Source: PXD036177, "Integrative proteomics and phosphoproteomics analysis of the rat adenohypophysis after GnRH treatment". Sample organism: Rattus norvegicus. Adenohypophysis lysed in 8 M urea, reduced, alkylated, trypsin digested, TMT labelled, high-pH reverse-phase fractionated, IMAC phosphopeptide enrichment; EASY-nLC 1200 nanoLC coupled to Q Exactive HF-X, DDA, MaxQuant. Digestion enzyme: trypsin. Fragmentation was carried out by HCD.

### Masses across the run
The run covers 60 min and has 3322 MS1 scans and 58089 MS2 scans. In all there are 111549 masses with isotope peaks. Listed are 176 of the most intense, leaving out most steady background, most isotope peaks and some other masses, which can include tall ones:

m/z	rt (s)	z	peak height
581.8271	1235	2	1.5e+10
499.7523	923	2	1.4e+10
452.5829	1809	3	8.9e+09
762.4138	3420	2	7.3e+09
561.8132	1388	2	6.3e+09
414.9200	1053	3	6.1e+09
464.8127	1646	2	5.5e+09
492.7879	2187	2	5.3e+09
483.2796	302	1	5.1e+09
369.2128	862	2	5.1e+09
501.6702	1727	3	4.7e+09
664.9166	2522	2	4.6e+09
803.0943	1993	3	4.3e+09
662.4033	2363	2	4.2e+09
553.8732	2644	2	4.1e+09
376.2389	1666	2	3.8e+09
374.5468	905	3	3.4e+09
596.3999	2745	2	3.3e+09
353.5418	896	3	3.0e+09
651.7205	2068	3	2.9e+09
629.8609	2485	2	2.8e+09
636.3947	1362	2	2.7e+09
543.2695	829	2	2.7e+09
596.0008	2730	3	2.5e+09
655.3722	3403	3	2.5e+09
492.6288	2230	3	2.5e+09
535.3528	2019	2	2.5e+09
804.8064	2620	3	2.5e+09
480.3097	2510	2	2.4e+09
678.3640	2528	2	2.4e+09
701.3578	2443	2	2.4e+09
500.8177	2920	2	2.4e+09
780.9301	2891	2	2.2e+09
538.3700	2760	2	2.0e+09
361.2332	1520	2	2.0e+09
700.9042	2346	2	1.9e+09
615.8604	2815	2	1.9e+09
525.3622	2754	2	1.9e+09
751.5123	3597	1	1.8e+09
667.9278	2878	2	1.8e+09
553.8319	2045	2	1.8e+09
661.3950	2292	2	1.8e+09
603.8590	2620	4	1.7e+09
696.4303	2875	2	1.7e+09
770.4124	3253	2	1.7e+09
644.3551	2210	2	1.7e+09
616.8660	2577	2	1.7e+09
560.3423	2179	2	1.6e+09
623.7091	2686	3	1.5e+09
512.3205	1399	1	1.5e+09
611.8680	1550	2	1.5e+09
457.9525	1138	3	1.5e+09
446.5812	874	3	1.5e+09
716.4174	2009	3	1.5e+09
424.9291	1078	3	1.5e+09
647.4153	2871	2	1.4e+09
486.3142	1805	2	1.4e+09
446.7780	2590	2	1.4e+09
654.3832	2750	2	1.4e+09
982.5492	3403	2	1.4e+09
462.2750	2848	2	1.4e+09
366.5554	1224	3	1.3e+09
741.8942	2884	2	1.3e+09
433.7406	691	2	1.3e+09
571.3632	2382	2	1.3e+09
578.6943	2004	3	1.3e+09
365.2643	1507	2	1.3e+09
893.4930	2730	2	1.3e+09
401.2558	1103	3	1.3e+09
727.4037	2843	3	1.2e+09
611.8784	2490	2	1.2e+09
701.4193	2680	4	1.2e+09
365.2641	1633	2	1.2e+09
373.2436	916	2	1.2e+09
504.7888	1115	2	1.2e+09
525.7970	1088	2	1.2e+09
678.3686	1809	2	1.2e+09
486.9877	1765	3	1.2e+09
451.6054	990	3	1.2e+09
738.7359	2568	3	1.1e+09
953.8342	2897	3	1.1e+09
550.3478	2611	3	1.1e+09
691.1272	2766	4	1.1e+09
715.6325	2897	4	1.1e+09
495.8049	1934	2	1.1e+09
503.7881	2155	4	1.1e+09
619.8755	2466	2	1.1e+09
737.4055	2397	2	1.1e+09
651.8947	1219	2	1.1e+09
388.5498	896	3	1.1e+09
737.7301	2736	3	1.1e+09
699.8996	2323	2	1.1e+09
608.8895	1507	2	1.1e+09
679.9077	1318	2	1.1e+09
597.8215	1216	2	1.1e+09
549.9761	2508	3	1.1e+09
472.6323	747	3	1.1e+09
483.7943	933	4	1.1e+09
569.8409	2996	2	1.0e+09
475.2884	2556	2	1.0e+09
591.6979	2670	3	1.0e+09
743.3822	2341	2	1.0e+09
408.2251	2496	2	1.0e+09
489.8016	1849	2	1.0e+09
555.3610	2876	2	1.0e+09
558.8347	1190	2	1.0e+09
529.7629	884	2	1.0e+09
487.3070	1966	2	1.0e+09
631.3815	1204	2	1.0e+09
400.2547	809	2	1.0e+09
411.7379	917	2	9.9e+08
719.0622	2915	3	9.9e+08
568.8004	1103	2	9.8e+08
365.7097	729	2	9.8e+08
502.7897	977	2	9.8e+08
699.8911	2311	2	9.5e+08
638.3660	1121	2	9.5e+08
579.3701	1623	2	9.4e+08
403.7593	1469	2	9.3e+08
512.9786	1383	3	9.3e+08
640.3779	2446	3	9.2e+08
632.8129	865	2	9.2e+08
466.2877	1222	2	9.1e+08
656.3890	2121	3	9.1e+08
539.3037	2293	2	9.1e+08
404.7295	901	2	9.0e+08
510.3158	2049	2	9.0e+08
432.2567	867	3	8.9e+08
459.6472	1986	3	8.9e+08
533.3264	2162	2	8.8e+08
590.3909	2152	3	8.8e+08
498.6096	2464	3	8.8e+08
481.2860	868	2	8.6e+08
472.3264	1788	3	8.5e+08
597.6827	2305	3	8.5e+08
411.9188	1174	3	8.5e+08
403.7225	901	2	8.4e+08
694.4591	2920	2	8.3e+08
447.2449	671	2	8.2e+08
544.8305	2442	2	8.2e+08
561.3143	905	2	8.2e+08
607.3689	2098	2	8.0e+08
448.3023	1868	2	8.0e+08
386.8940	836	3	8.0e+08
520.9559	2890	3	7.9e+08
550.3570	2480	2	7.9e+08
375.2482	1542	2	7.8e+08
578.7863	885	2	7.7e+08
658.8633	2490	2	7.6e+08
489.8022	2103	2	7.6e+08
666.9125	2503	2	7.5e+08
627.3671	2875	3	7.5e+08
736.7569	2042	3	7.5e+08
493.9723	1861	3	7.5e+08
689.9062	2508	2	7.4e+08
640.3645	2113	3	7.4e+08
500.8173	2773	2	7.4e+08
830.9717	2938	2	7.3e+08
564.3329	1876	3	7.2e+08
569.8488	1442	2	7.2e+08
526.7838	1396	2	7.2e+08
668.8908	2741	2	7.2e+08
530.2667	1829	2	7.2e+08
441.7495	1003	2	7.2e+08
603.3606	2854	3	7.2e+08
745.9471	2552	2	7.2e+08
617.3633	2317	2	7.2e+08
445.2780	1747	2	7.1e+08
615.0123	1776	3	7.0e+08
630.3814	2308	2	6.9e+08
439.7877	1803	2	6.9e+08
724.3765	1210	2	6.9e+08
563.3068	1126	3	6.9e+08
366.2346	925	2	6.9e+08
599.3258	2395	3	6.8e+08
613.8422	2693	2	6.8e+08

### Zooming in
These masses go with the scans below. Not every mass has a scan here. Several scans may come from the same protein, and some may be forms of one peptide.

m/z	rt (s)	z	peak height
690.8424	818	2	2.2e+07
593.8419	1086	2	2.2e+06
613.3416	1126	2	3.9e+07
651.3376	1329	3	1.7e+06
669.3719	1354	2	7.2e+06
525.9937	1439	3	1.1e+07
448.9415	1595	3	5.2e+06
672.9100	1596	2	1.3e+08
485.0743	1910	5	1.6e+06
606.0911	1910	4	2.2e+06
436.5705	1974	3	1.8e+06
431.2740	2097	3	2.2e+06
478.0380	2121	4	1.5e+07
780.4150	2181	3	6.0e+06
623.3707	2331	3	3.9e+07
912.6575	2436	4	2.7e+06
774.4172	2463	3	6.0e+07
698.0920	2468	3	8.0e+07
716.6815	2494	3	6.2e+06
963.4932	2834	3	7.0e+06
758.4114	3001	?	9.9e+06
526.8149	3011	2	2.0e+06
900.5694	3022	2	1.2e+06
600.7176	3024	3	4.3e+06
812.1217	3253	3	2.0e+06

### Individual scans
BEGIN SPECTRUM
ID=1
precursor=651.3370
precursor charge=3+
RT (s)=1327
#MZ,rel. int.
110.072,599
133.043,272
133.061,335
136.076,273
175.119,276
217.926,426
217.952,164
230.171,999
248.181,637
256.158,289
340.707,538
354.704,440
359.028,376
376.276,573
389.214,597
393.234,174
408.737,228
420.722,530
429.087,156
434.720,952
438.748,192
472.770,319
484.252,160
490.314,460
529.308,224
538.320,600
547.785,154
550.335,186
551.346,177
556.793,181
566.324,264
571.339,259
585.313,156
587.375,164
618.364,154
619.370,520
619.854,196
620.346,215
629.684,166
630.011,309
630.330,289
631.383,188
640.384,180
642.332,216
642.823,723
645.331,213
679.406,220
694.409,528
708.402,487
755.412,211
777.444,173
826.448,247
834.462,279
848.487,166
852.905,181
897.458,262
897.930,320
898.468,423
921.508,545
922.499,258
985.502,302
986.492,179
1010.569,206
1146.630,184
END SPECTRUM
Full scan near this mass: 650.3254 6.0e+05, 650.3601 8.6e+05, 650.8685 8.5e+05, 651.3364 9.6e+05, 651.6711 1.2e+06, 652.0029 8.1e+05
Peptide candidates:
- (+229.16)-VGQGHC(+57.02)VSGM(+15.99)GFNK(+229.16) (prob. 0.99)
From: a variant or close relative of Fibrillin-1 (Fbn1, A6HPX0)
Peak assignments:
y1 376.276
y2 490.314
y4 694.409
y6 898.468
y7 985.502
b4 571.339
b5 708.402
b5(2+) 354.704
b6(2+) 434.720
b7(2+) 484.252
y5-CH4SO 777.444
y6-CH4SO 834.462
prec-H2O(3+) 645.331
Imm-H 110.072
Imm-C(cam) 133.043
tag ion 230.171

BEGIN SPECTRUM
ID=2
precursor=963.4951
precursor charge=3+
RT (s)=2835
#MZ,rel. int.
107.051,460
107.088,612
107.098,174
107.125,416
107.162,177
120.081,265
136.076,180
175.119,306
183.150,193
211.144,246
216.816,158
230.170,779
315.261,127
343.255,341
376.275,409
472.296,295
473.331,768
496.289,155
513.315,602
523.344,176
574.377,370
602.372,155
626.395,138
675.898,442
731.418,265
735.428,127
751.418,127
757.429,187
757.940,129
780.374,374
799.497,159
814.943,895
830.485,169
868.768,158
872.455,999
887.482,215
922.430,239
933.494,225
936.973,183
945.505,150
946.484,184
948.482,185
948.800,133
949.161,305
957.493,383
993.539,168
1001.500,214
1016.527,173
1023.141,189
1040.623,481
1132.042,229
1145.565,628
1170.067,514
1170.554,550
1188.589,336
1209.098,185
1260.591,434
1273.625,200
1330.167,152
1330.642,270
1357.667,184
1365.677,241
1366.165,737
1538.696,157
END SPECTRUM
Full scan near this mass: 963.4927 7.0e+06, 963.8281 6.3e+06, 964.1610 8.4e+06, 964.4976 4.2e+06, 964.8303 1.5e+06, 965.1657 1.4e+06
Peptide candidates:
- (+229.16)-LETC(+57.02)FLK(+229.16)YDDEEC(+57.02)TLPIAGR (prob. 0.99)
From: Fibrillin-1 (Fbn1, A6HPX0)
Peak assignments:
y1 175.119
y5 513.315
y6 626.395
y8 887.482
y9 1016.527
y10 1145.565
y11 1260.591
y13 1538.696
y14(2+) 948.482
y18(2+) 1209.098
y19(2+) 1273.625
b1 343.255
b2 472.296
b6 993.539
b7(2+) 675.898
b8(2+) 757.429
b9(2+) 814.943
b10(2+) 872.455
b11(2+) 936.973
b12(2+) 1001.500
b14(2+) 1132.042
b15(2+) 1188.589
b19(2+) 1357.667
y5-NH3 496.289
a1 315.261
prec-H2O(3+) 957.493
int. LP-CO 183.150
int. LP 211.144
Imm-F 120.081
Imm-Y 136.076
tag ion 230.170

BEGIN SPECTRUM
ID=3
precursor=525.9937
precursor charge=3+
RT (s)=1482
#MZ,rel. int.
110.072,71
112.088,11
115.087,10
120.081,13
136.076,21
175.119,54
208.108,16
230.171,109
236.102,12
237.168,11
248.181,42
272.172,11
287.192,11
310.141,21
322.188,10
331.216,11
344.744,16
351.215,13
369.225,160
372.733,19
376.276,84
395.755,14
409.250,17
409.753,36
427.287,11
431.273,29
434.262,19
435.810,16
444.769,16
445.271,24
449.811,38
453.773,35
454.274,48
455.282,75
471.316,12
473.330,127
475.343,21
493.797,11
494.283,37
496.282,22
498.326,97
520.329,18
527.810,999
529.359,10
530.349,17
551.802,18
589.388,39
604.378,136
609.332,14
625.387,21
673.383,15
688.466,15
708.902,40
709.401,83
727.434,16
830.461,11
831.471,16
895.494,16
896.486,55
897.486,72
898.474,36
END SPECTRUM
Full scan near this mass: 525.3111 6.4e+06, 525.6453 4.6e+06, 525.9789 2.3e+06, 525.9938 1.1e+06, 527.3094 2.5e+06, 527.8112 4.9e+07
Peptide candidates:
- (+229.16)-TK(+229.16)PLPPDPPR (prob. 0.90)
From: Fibronectin type III domain containing 3a (Fndc3a, A0A8I6AXU9)
Peak assignments:
y1 175.119
y2 272.172
y3 369.225
b1 331.216
b2(2+) 344.744
b4(2+) 449.811
b7(2+) 604.378
y3-H2O 351.215
Imm-R-NH3 112.088
tag ion 230.171

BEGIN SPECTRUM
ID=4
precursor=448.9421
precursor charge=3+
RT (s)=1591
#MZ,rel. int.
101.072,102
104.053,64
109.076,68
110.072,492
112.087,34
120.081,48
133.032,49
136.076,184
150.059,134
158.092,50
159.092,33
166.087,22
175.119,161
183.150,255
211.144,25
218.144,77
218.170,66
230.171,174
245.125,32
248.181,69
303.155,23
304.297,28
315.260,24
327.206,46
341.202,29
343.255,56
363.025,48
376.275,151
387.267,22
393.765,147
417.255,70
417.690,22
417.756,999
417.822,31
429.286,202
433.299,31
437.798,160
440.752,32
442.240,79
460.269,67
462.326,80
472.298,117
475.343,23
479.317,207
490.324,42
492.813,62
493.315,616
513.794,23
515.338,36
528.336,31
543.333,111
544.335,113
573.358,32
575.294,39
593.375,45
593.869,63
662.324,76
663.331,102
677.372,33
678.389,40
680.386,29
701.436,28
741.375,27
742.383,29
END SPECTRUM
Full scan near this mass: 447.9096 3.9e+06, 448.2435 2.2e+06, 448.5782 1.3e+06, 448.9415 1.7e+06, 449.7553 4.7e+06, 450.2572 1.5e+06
Peptide candidates:
- (+229.16)-K(+229.16)AQAQPIM (prob. 0.90)
From: ATP synthase peripheral stalk subunit b, mitochondrial (Atp5pb, P19511)
Peak assignments:
y1 150.059
b3(2+) 393.765
b4(2+) 429.286
b5(2+) 493.315
Imm-Q 101.072
Imm-M 104.053
tag ion 230.171
Apparently also in the isolation window: (+229.16)-LEAHSDWVR, 3+, precursor 447.91. Ions: y1 175.119, y3 460.269, b2 472.298, b3 543.333, y4 575.294, y5 662.324

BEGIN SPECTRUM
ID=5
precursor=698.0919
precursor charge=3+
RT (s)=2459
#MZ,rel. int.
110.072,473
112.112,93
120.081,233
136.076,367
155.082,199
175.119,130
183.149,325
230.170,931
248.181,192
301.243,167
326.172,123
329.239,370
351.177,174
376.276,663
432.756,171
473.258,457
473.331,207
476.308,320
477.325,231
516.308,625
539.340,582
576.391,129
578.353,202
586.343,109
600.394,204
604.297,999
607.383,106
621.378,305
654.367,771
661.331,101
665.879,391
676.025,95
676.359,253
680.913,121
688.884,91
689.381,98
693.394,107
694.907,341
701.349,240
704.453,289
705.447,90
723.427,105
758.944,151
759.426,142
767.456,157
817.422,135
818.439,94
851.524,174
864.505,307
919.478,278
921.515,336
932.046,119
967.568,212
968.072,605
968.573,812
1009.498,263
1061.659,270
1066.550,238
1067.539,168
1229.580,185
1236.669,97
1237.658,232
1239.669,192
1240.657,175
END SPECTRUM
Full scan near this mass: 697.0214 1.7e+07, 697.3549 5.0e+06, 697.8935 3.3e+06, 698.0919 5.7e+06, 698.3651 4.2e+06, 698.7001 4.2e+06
Peptide candidates:
- (+229.16)-GQC(+57.02)VK(+229.16)PLFGAVTK(+229.16) (prob. 0.99)
From: Fibrillin-1 (Fbn1, A6HPX0)
Peak assignments:
y1 376.276
y2 477.325
y3 576.391
y5 704.453
y6 851.524
y8 1061.659
b5(2+) 516.308
b7(2+) 621.378
b8(2+) 694.907
b9(2+) 723.427
b10(2+) 758.944
Imm-F 120.081
tag ion 230.170

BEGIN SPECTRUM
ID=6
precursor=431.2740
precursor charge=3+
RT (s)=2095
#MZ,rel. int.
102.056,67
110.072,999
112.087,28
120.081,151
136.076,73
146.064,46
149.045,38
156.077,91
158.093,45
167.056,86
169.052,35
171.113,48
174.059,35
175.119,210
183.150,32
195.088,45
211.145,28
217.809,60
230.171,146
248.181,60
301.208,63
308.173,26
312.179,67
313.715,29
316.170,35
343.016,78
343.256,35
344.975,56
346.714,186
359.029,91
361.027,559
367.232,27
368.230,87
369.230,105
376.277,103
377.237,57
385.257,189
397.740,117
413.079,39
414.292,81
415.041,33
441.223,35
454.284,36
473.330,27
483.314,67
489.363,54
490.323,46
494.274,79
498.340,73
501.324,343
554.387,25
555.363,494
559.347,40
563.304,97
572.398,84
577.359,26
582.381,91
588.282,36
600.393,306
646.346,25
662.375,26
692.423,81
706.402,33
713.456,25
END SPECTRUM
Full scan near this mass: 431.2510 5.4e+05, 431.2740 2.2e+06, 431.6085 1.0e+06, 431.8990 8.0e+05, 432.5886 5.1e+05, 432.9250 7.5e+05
Peptide candidates:
- (+229.16)-ALSVHGLPIR (prob. 0.99)
From: Ribosomal oxygenase 1 (Riox1, D3ZU57)
Peak assignments:
y1 175.119
y3 385.257
y4 498.340
y5 555.363
y6 692.423
y6(2+) 346.714
b1 301.208
b2 414.292
b3 501.324
b4 600.393
b5(2+) 369.230
b6(2+) 397.740
b7(2+) 454.284
b9(2+) 559.347
y1-NH3 158.093
y3-NH3 368.230
b3-H2O 483.314
b4-H2O 582.381
a3 473.330
a4 572.398
int. GL 171.113
int. LP-CO 183.150
int. HG 195.088
int. LP 211.145
int. HGL 308.173
Imm-H 110.072
Imm-R-NH3 112.087
tag ion 230.171

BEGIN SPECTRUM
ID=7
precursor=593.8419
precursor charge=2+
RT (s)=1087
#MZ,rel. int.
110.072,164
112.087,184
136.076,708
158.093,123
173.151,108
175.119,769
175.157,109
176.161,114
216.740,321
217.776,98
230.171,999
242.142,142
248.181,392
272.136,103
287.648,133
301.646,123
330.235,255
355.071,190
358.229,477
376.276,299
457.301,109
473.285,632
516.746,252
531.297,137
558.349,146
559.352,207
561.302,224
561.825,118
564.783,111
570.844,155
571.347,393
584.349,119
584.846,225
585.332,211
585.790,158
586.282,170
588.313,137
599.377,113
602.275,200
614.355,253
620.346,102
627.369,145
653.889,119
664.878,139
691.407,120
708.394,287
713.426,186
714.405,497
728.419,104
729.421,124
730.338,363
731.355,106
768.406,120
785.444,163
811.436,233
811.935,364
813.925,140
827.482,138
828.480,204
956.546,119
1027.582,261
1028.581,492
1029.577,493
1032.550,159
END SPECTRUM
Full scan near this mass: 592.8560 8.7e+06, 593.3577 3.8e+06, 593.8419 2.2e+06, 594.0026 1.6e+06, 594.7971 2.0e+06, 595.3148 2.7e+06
Peptide candidates:
- (+229.16)-QIQDAINR (prob. 0.99)
From: ATP synthase peripheral stalk subunit b, mitochondrial (Atp5pb, P19511)
Peak assignments:
y1 175.119
y4 473.285
y5 588.313
b1 358.229
b3 599.377
b4 714.405
b5 785.444
y1-NH3 158.093
y2-NH3 272.136
y7-H2O 811.436
b5-NH3 768.406
a1 330.235
prec-H2O(2+) 584.846
prec-NH3(2+) 585.332
Imm-R-NH3 112.087
tag ion 230.171

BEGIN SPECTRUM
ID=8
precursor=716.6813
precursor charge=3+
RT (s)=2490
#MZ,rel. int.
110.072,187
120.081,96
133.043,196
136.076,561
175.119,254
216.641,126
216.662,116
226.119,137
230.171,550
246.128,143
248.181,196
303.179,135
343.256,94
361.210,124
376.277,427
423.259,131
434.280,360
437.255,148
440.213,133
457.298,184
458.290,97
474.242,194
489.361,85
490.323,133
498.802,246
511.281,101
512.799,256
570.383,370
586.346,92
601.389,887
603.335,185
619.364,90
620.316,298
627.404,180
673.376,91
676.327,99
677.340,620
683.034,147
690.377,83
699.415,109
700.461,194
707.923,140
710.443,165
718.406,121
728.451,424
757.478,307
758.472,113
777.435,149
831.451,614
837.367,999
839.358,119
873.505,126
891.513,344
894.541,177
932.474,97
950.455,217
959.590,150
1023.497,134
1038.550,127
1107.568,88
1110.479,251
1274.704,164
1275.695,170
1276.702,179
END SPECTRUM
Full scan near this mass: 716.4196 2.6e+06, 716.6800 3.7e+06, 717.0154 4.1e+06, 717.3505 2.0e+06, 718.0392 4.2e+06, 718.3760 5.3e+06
Peptide candidates:
- (+229.16)-NLIGTYM(+15.99)C(+57.02)IC(+57.02)GPGYQR (prob. 0.98)
From: Fibrillin-1 (Fbn1, A6HPX0)
Peak assignments:
y1 175.119
y2 303.179
y5 620.316
y6 677.340
y7 837.367
y8 950.455
y9 1110.479
b2 457.298
b3 570.383
b4 627.404
b5 728.451
b6 891.513
b7 1038.550
b5-H2O 710.443
b6-H2O 873.505
a5 700.461
Imm-C(cam) 133.043
Imm-Y 136.076
tag ion 230.171

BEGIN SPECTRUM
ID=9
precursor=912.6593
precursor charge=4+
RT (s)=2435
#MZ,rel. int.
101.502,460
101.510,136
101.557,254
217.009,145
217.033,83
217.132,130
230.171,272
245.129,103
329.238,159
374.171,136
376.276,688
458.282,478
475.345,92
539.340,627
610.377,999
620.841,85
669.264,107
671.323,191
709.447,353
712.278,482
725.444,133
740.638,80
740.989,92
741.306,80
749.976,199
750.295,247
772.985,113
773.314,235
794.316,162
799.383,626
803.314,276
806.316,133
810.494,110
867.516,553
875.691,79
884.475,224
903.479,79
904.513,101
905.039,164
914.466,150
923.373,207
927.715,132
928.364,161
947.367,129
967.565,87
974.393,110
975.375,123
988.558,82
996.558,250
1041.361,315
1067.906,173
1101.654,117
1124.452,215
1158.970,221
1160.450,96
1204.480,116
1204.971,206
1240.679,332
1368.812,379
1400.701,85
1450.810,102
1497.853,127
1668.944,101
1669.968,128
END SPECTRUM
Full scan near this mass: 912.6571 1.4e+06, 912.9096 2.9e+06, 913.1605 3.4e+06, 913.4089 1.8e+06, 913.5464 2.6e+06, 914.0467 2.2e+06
Peptide candidates:
- (+229.16)-SEC(+57.02)C(+57.02)C(+57.02)DGGRGWGPHC(+57.02)EIC(+57.02)PFEGTVAYK(+229.16) (prob. 0.99)
From: Fibrillin-1 (Fbn1, A6HPX0)
Peak assignments:
y1 376.276
y2 539.340
y3 610.377
y4 709.447
y5 810.494
y6 867.516
y7 996.558
y9 1240.679
y9(2+) 620.841
y10 1400.701
b6 1041.361
b12(2+) 806.316
b14(2+) 923.373
b15(3+) 669.264
b16(2+) 1067.906
b16(3+) 712.278
b17(2+) 1124.452
b17(3+) 749.976
b18(2+) 1204.480
b18(3+) 803.314
b21(3+) 927.715
int. PF-CO 217.132
int. PF 245.129
int. PFE 374.171
tag ion 230.171

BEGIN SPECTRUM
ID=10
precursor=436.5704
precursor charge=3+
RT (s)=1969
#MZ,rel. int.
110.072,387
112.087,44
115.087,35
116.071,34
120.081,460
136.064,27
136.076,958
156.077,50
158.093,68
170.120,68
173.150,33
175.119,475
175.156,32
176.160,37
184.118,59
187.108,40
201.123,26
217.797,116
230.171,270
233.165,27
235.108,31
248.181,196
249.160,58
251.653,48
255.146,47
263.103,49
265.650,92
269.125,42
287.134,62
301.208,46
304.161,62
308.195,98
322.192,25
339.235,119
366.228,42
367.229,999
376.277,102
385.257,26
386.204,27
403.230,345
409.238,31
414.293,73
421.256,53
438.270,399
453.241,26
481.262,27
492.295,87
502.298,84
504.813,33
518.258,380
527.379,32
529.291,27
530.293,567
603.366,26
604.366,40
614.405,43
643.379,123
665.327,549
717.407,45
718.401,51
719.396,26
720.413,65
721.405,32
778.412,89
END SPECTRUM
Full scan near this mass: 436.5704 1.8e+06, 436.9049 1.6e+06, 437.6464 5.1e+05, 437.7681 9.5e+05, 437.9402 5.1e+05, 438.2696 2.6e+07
Peptide candidates:
- (+229.16)-HYLFDVQ(+0.98)R (prob. 0.99)
From: ATP synthase peripheral stalk subunit b, mitochondrial (Atp5pb, P19511)
Peak assignments:
y1 175.119
y2 304.161
y3 403.230
y4 518.258
y5 665.327
y6 778.412
b1 367.229
b1(2+) 184.118
b2 530.293
b2(2+) 265.650
b3 643.379
b3(2+) 322.192
b5(2+) 453.241
y1-NH3 158.093
y2-NH3 287.134
y3-NH3 386.204
a1 339.235
a2 502.298
int. FD-CO 235.108
int. FD 263.103
Imm-H 110.072
Imm-R-NH3 112.087
Imm-F 120.081
Imm-Y 136.076
tag ion 230.171

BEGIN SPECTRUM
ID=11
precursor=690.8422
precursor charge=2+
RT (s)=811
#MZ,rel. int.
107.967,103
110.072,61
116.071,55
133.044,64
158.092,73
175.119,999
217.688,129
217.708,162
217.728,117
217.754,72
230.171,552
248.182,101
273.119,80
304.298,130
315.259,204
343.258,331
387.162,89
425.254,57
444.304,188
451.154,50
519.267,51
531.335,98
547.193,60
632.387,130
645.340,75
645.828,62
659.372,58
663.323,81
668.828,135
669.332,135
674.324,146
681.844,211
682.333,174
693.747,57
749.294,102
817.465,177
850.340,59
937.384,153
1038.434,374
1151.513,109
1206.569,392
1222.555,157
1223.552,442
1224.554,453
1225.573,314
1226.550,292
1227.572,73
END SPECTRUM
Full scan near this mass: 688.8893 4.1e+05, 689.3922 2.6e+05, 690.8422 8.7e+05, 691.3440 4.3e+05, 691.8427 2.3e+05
Peptide candidates:
- (+229.16)-LTSTGQC(+57.02)NDR (prob. 0.99)
From: Fibrillin-1 (Fbn1, A6HPX0)
Peak assignments:
y1 175.119
y6 749.294
y7 850.340
y8 937.384
y9 1038.434
b1 343.258
b2 444.304
b3 531.335
b4 632.387
b6 817.465
b9 1206.569
y1-NH3 158.092
y2-NH3 273.119
y3-NH3 387.162
y4-NH3 547.193
a1 315.259
prec-H2O(2+) 681.844
prec-NH3(2+) 682.333
Imm-C(cam) 133.044
tag ion 230.171

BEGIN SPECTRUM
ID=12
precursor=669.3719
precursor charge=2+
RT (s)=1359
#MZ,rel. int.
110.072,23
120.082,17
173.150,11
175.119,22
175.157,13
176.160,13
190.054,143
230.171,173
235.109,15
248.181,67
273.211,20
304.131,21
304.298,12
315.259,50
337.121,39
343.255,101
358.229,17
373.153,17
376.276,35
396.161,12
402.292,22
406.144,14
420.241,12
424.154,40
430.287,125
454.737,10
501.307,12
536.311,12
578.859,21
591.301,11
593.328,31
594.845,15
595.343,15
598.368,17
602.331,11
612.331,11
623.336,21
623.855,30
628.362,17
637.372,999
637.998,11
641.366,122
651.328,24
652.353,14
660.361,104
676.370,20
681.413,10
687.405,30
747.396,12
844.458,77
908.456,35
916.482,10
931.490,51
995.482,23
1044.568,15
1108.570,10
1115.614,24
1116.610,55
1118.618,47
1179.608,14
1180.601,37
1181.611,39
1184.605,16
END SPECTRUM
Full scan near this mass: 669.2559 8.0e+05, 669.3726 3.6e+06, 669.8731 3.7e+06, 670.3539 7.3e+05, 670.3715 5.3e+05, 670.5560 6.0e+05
Peptide candidates:
- (+229.16)-LSPAM(+15.99)GC(+57.02)K(+229.16) (prob. 0.99)
From: Fibronectin type III domain containing 3a (Fndc3a, A0A8I6AXU9)
Peak assignments:
y1 376.276
y2 536.311
y3 593.328
y6 908.456
y7 995.482
b1 343.255
b2 430.287
y4-CH4SO 676.370
y6-CH4SO 844.458
y7-CH4SO 931.490
b5-CH4SO 681.413
a1 315.259
a2 402.292
prec-CH4SO(2+) 637.372
prec-H2O(2+) 660.361
tag ion 230.171

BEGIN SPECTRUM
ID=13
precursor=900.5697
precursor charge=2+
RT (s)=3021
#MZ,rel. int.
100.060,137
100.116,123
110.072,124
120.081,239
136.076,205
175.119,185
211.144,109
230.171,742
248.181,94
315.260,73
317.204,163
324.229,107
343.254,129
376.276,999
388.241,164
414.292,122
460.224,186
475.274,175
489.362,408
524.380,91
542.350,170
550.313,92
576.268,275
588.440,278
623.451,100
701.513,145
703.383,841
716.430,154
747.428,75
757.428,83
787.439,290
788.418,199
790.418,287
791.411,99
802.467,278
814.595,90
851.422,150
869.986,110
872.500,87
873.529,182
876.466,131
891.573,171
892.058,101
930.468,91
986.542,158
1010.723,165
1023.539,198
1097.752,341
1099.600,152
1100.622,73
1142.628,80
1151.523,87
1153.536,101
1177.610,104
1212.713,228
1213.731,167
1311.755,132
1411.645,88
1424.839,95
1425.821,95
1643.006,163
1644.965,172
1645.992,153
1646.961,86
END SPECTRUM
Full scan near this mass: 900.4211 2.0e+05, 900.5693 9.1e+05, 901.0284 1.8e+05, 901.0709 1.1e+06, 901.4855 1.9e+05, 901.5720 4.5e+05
Peptide candidates:
- (+229.16)-SASLDSPVLLVIK(+229.16) (prob. 0.99)
From: Nuclear receptor coactivator 7 (Ncoa7, F1LWN1)
Peak assignments:
y1 376.276
y2 489.362
y3 588.440
y4 701.513
y5 814.595
y7 1010.723
y8 1097.752
b1 317.204
b2 388.241
b3 475.274
b5 703.383
b6 790.418
b8 986.542
b10 1212.713
b12 1424.839
prec-H2O(2+) 891.573
prec-NH3(2+) 892.058
tag ion 230.171

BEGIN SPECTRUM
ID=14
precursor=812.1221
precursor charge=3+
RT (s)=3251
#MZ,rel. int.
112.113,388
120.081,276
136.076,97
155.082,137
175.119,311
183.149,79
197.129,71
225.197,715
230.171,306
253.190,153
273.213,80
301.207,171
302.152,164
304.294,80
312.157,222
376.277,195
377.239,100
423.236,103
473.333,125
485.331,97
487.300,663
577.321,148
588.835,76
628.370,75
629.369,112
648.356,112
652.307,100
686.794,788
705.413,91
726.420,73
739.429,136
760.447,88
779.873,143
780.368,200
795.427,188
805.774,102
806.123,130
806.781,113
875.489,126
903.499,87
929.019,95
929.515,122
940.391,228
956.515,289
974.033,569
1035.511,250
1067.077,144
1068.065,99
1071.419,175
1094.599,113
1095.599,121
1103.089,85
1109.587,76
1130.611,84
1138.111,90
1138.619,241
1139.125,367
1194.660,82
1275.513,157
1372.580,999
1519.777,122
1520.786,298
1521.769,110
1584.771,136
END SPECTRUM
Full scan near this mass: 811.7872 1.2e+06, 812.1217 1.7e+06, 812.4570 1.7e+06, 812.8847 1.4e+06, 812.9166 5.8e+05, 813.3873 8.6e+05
Peptide candidates:
- (+229.16)-AFEAFLSNIVRPVASDIQAR via the M+1 peak (prob. 0.90)
From: Fibronectin type III domain containing 3a (Fndc3a, A0A8I6AXU9)
Peak assignments:
y1 175.119
y4 487.300
y9 956.515
y17(2+) 929.019
y19(2+) 1067.077
b1 301.207
b3 577.321
b4 648.356
b5 795.427
b8 1109.587
b11(2+) 739.429
b16(2+) 974.033
b18(2+) 1094.599
y10-NH3 1095.599
y11-NH3 1194.660
a1 273.213
Imm-F 120.081
tag ion 230.171
y17(2+) M+1 929.515

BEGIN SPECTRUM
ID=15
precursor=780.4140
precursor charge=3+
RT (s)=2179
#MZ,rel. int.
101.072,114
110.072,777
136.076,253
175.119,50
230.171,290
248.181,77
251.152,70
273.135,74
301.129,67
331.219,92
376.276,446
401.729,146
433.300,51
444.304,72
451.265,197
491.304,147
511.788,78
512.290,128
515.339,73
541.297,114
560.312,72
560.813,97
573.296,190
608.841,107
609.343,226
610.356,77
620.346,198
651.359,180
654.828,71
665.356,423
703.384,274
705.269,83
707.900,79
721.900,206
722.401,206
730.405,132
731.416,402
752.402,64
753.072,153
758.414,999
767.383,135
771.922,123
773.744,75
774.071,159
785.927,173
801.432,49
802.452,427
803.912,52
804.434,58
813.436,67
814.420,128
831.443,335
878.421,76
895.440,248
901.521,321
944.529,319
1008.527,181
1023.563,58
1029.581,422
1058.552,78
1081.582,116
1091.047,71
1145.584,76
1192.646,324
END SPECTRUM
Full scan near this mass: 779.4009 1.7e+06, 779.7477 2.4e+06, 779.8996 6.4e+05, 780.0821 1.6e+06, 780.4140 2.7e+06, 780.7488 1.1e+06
Peptide candidates:
- (+229.16)-TLATDAVQYHLQM(+15.99)EDK(+229.16) via the M+2 peak (prob. 0.99)
From: Fibronectin type III domain containing 3a (Fndc3a, A0A8I6AXU9)
Peak assignments:
y1 376.276
y2 491.304
y3 620.346
y4 767.383
y5 895.440
y6 1008.527
y7 1145.584
y7(2+) 573.296
y8(2+) 654.828
y11(2+) 803.912
b1 331.219
b2 444.304
b3 515.339
b5 731.416
b6 802.452
b7 901.521
b8 1029.581
b9 1192.646
b10(2+) 665.356
b11(2+) 721.900
b12(2+) 785.927
y4-CH4SO 703.384
y5-CH4SO 831.443
y5-NH3 878.421
y6-CH4SO 944.529
y7-CH4SO 1081.582
y7-CH4SO(2+) 541.297
prec-CH4SO(3+) 758.414
prec-H2O(3+) 773.744
prec-NH3(3+) 774.071
int. HL 251.152
int. YH-CO 273.135
int. YH 301.129
Imm-Q 101.072
Imm-H 110.072
Imm-Y 136.076
tag ion 230.171
b11(2+) M+1 722.401

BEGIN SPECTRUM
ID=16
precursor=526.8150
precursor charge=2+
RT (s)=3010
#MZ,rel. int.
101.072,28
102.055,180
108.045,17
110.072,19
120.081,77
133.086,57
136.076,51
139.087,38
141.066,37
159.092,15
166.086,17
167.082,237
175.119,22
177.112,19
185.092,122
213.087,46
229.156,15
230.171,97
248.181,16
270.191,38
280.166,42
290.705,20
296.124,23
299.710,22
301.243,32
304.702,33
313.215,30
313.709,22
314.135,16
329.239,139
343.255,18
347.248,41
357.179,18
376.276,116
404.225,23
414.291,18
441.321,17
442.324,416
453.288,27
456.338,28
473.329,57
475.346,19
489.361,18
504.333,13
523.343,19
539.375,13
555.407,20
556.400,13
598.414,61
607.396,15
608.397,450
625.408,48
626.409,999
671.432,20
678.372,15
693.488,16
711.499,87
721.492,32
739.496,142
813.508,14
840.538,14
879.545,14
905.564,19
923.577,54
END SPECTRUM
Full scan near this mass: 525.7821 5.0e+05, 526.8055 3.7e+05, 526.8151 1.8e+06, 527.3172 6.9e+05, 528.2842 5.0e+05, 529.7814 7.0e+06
Peptide candidates: not identified

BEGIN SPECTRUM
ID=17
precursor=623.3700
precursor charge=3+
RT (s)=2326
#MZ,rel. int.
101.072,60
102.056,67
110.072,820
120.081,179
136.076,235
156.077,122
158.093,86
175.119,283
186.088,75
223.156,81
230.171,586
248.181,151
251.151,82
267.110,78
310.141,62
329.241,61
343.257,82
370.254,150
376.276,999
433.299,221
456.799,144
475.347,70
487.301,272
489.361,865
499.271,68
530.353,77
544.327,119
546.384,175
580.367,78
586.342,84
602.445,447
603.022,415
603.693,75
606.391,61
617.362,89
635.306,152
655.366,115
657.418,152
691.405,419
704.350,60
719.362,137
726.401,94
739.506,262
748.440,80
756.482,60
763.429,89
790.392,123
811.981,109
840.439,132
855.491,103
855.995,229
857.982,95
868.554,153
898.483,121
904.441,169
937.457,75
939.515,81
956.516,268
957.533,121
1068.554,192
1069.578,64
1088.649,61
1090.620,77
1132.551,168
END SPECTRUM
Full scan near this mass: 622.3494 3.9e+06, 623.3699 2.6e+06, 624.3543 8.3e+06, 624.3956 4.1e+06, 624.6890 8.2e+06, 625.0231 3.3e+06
Peptide candidates:
- (+229.16)-LSNIVRPVASDIQAR (prob. 0.99)
From: Fibronectin type III domain containing 3a (Fndc3a, A0A8I6AXU9)
Peak assignments:
y1 175.119
y4 487.301
y9 956.516
y14(2+) 763.429
b1 343.257
b3 544.327
b4 657.418
b5 756.482
b6(2+) 456.799
b11(2+) 691.405
b13(2+) 811.981
y1-NH3 158.093
prec-H2O(3+) 617.362
Imm-Q 101.072
tag ion 230.171

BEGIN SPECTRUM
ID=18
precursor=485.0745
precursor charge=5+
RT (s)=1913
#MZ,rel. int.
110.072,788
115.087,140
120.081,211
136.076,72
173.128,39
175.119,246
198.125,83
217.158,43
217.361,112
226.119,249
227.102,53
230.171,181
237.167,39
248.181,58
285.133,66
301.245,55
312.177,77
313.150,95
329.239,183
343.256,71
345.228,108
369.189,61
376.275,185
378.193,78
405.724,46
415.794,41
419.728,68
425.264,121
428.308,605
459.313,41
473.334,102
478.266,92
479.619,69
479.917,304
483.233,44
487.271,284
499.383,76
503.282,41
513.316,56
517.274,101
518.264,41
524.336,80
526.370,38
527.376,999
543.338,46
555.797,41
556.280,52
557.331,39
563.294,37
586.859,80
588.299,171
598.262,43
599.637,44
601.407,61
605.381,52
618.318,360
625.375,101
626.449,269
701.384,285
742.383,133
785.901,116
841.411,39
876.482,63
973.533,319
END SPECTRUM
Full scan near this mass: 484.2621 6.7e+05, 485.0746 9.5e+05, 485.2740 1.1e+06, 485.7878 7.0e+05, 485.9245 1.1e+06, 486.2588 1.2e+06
Peptide candidates:
- (+229.16)-VVVVPQSPEFHPGGHTVIHR (prob. 0.99)
From: Fibronectin type III domain containing 3a (Fndc3a, A0A8I6AXU9)
Peak assignments:
y1 175.119
y2 312.177
y3 425.264
y4 524.336
y5 625.375
y8 876.482
y9 973.533
y9(2+) 487.271
y10(2+) 555.797
y13(2+) 742.383
y14(2+) 785.901
b1 329.239
b2 428.308
b3 527.376
b4 626.449
y9-H2O(2+) 478.266
y15-NH3(2+) 841.411
a1 301.245
a3 499.383
int. PQ-CO 198.125
int. PQ 226.119
int. PE 227.102
int. FH 285.133
int. PQS 313.150
Imm-H 110.072
Imm-F 120.081
tag ion 230.171

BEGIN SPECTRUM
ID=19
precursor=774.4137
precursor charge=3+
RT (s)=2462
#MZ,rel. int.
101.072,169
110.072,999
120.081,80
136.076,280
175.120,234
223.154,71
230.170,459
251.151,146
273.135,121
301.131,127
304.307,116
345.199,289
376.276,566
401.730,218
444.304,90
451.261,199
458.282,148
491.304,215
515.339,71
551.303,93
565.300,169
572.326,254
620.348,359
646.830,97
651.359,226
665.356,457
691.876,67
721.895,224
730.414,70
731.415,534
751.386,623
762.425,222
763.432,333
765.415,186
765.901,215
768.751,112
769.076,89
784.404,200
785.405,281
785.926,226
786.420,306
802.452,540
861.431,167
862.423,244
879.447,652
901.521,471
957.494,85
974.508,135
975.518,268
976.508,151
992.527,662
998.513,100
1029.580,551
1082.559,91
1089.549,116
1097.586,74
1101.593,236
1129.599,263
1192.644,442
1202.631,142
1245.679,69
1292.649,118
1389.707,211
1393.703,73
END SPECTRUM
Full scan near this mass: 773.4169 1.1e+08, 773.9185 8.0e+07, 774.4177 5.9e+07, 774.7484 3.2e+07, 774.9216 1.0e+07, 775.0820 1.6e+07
Peptide candidates:
- (+229.16)-TLATDAVQYHLQMEDK(+229.16) (prob. 0.99)
From: Fibronectin type III domain containing 3a (Fndc3a, A0A8I6AXU9)
Peak assignments:
y1 376.276
y2 491.304
y3 620.348
y4 751.386
y5 879.447
y6 992.527
y7 1129.599
y7(2+) 565.300
y8 1292.649
y8(2+) 646.830
b2 444.304
b3 515.339
b5 731.415
b6 802.452
b7 901.521
b8 1029.580
b9 1192.644
b10(2+) 665.356
b11(2+) 721.895
b12(2+) 785.926
y5-H2O 861.431
y5-NH3 862.423
int. HL-CO 223.154
int. HL 251.151
int. YH-CO 273.135
int. YH 301.131
Imm-Q 101.072
Imm-H 110.072
Imm-Y 136.076
tag ion 230.170
Apparently also in the isolation window: (+229.16)-DLNPDVNVFQR, 2+, precursor 773.42. Ions: y1 175.120, b2 458.282, b3 572.326, y6 762.425, b5 784.404, y8 974.508

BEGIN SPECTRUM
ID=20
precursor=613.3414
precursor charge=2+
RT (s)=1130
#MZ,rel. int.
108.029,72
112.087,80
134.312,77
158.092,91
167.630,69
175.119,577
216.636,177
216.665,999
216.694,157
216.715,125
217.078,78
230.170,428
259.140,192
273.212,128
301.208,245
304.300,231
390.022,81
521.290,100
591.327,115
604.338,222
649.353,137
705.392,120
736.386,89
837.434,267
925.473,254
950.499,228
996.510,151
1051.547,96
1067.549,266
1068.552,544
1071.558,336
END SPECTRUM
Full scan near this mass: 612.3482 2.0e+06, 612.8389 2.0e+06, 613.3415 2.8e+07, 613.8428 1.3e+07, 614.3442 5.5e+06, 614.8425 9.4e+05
Peptide candidates:
- (+229.16)-AGYQSTLTR (prob. 0.99)
From: Fibrillin-1 (Fbn1, A6HPX0)
Peak assignments:
y1 175.119
y6 705.392
y8 925.473
b1 301.208
b3 521.290
b4 649.353
b5 736.386
b6 837.434
y1-NH3 158.092
y2-NH3 259.140
a1 273.212
prec-H2O(2+) 604.338
Imm-R-NH3 112.087
tag ion 230.170

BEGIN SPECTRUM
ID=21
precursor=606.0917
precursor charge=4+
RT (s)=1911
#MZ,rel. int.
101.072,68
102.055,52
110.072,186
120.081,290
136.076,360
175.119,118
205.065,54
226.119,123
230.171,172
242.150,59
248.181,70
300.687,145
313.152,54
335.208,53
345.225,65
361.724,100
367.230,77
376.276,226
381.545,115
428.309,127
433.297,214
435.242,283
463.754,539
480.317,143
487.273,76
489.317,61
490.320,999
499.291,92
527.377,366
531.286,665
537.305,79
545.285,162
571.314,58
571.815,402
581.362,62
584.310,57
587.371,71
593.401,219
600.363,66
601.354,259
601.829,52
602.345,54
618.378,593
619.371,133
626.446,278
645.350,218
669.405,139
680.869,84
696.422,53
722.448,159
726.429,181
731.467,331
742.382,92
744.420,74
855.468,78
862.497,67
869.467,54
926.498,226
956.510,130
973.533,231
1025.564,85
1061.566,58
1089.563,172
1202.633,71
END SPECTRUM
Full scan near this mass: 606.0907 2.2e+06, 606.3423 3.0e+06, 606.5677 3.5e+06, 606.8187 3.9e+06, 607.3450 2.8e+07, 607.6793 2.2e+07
The same neutral mass as scan 18, in a different charge state and at about the same time. Shared peaks include that scan's b2, b3, b4, y1, y9, y9(2+) and y13(2+).
Peptide candidates:
- (+229.16)-VVVVPQSPEFHPGGHTVIHR (prob. 0.90)
From: Fibronectin type III domain containing 3a (Fndc3a, A0A8I6AXU9)
Peak assignments:
y1 175.119
y9 973.533
y9(2+) 487.273
y13(2+) 742.382
b2 428.309
b3 527.377
b4 626.446
y6-H2O 744.420
y9-NH3 956.510
prec-NH3(4+) 601.829
Imm-Q 101.072
Imm-E 102.055
Imm-H 110.072
Imm-F 120.081
tag ion 230.171

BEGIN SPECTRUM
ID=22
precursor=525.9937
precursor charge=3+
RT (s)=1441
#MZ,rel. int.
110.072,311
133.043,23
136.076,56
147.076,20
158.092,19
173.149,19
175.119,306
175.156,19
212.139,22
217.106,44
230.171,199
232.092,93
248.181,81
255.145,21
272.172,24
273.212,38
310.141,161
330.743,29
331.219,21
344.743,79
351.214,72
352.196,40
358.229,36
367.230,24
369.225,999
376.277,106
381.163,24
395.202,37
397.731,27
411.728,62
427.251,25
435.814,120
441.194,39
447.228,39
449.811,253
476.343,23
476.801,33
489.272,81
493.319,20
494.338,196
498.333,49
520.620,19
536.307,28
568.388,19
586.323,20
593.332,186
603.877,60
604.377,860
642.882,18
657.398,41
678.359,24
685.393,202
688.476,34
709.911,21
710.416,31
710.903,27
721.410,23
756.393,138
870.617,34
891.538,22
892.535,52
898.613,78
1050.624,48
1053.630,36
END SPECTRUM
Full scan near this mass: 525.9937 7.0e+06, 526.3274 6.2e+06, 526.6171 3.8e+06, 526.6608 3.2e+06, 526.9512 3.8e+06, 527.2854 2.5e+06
The same precursor as scan 3. Shared peaks include that scan's b1, b2(2+), b4(2+), b7(2+), y1, y2 and y3.
Peptide candidates:
- (+229.16)-TK(+229.16)PLPPDPPR (prob. 0.99)
From: Fibronectin type III domain containing 3a (Fndc3a, A0A8I6AXU9)
Peak assignments:
y1 175.119
y2 272.172
y3 369.225
y6 678.359
b1 331.219
b2 688.476
b2(2+) 344.743
b4 898.613
b4(2+) 449.811
b5(2+) 498.333
b7(2+) 604.377
y1-NH3 158.092
y2-NH3 255.145
y3-H2O 351.214
y3-NH3 352.196
a4 870.617
int. PPD 310.141
tag ion 230.171
Apparently also in the isolation window: (+229.16)-QMPVHYGC(+57.02)K(+229.16), 3+, precursor 526.62. Ions: y1 376.277, b2 489.272, y2 536.307, b3 586.323, y3 593.332, b4 685.393, y4 756.393

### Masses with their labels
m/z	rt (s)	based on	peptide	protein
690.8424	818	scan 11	(+229.16)-LTSTGQC(+57.02)NDR	Fbn1
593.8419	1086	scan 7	(+229.16)-QIQDAINR	Atp5pb
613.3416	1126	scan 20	(+229.16)-AGYQSTLTR	Fbn1
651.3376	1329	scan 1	(+229.16)-VGQGHC(+57.02)VSGM(+15.99)GFNK(+229.16)	a variant or close relative of Fbn1
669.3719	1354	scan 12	(+229.16)-LSPAM(+15.99)GC(+57.02)K(+229.16)	Fndc3a
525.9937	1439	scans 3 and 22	(+229.16)-TK(+229.16)PLPPDPPR	Fndc3a
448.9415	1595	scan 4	(+229.16)-K(+229.16)AQAQPIM	Atp5pb
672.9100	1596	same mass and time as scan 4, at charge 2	(+229.16)-K(+229.16)AQAQPIM	Atp5pb
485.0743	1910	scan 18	(+229.16)-VVVVPQSPEFHPGGHTVIHR	Fndc3a
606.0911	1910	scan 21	(+229.16)-VVVVPQSPEFHPGGHTVIHR	Fndc3a
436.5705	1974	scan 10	(+229.16)-HYLFDVQ(+0.98)R	Atp5pb
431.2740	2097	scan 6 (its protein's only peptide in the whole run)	(+229.16)-ALSVHGLPIR	Riox1 (rests on one peptide)
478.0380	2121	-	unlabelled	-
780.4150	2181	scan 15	(+229.16)-TLATDAVQYHLQM(+15.99)EDK(+229.16) via the M+2 peak	Fndc3a
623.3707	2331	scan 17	(+229.16)-LSNIVRPVASDIQAR	Fndc3a
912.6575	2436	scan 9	(+229.16)-SEC(+57.02)C(+57.02)C(+57.02)DGGRGWGPHC(+57.02)EIC(+57.02)PFEGTVAYK(+229.16)	Fbn1
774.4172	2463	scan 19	(+229.16)-TLATDAVQYHLQMEDK(+229.16)	Fndc3a
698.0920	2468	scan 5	(+229.16)-GQC(+57.02)VK(+229.16)PLFGAVTK(+229.16)	Fbn1
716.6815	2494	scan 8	(+229.16)-NLIGTYM(+15.99)C(+57.02)IC(+57.02)GPGYQR	Fbn1
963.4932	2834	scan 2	(+229.16)-LETC(+57.02)FLK(+229.16)YDDEEC(+57.02)TLPIAGR	Fbn1
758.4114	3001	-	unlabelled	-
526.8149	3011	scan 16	unlabelled	-
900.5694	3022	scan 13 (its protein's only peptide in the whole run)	(+229.16)-SASLDSPVLLVIK(+229.16)	Ncoa7 (rests on one peptide)
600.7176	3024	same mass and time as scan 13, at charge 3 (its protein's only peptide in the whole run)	(+229.16)-SASLDSPVLLVIK(+229.16)	Ncoa7 (rests on one peptide)
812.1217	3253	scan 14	(+229.16)-AFEAFLSNIVRPVASDIQAR via the M+1 peak	Fndc3a

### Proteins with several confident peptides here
- Scans 1, 2, 5, 8, 9, 11 and 20: 7 peptides of Fibrillin-1 (Fbn1, A6HPX0) or of its close relatives.
- Scans 3, 12, 14, 15, 17, 18, 19, 21 and 22: 6 peptides of Fibronectin type III domain containing 3a (Fndc3a, A0A8I6AXU9). These scans cover residues 114-133, 281-300, 453-460, 967-976 and 998-1013 of its 1218 residues.
- Scans 4, 7 and 10: 3 peptides of ATP synthase peripheral stalk subunit b, mitochondrial (Atp5pb, P19511). These scans cover residues 145-152, 164-171 and 249-256 of its 256 residues.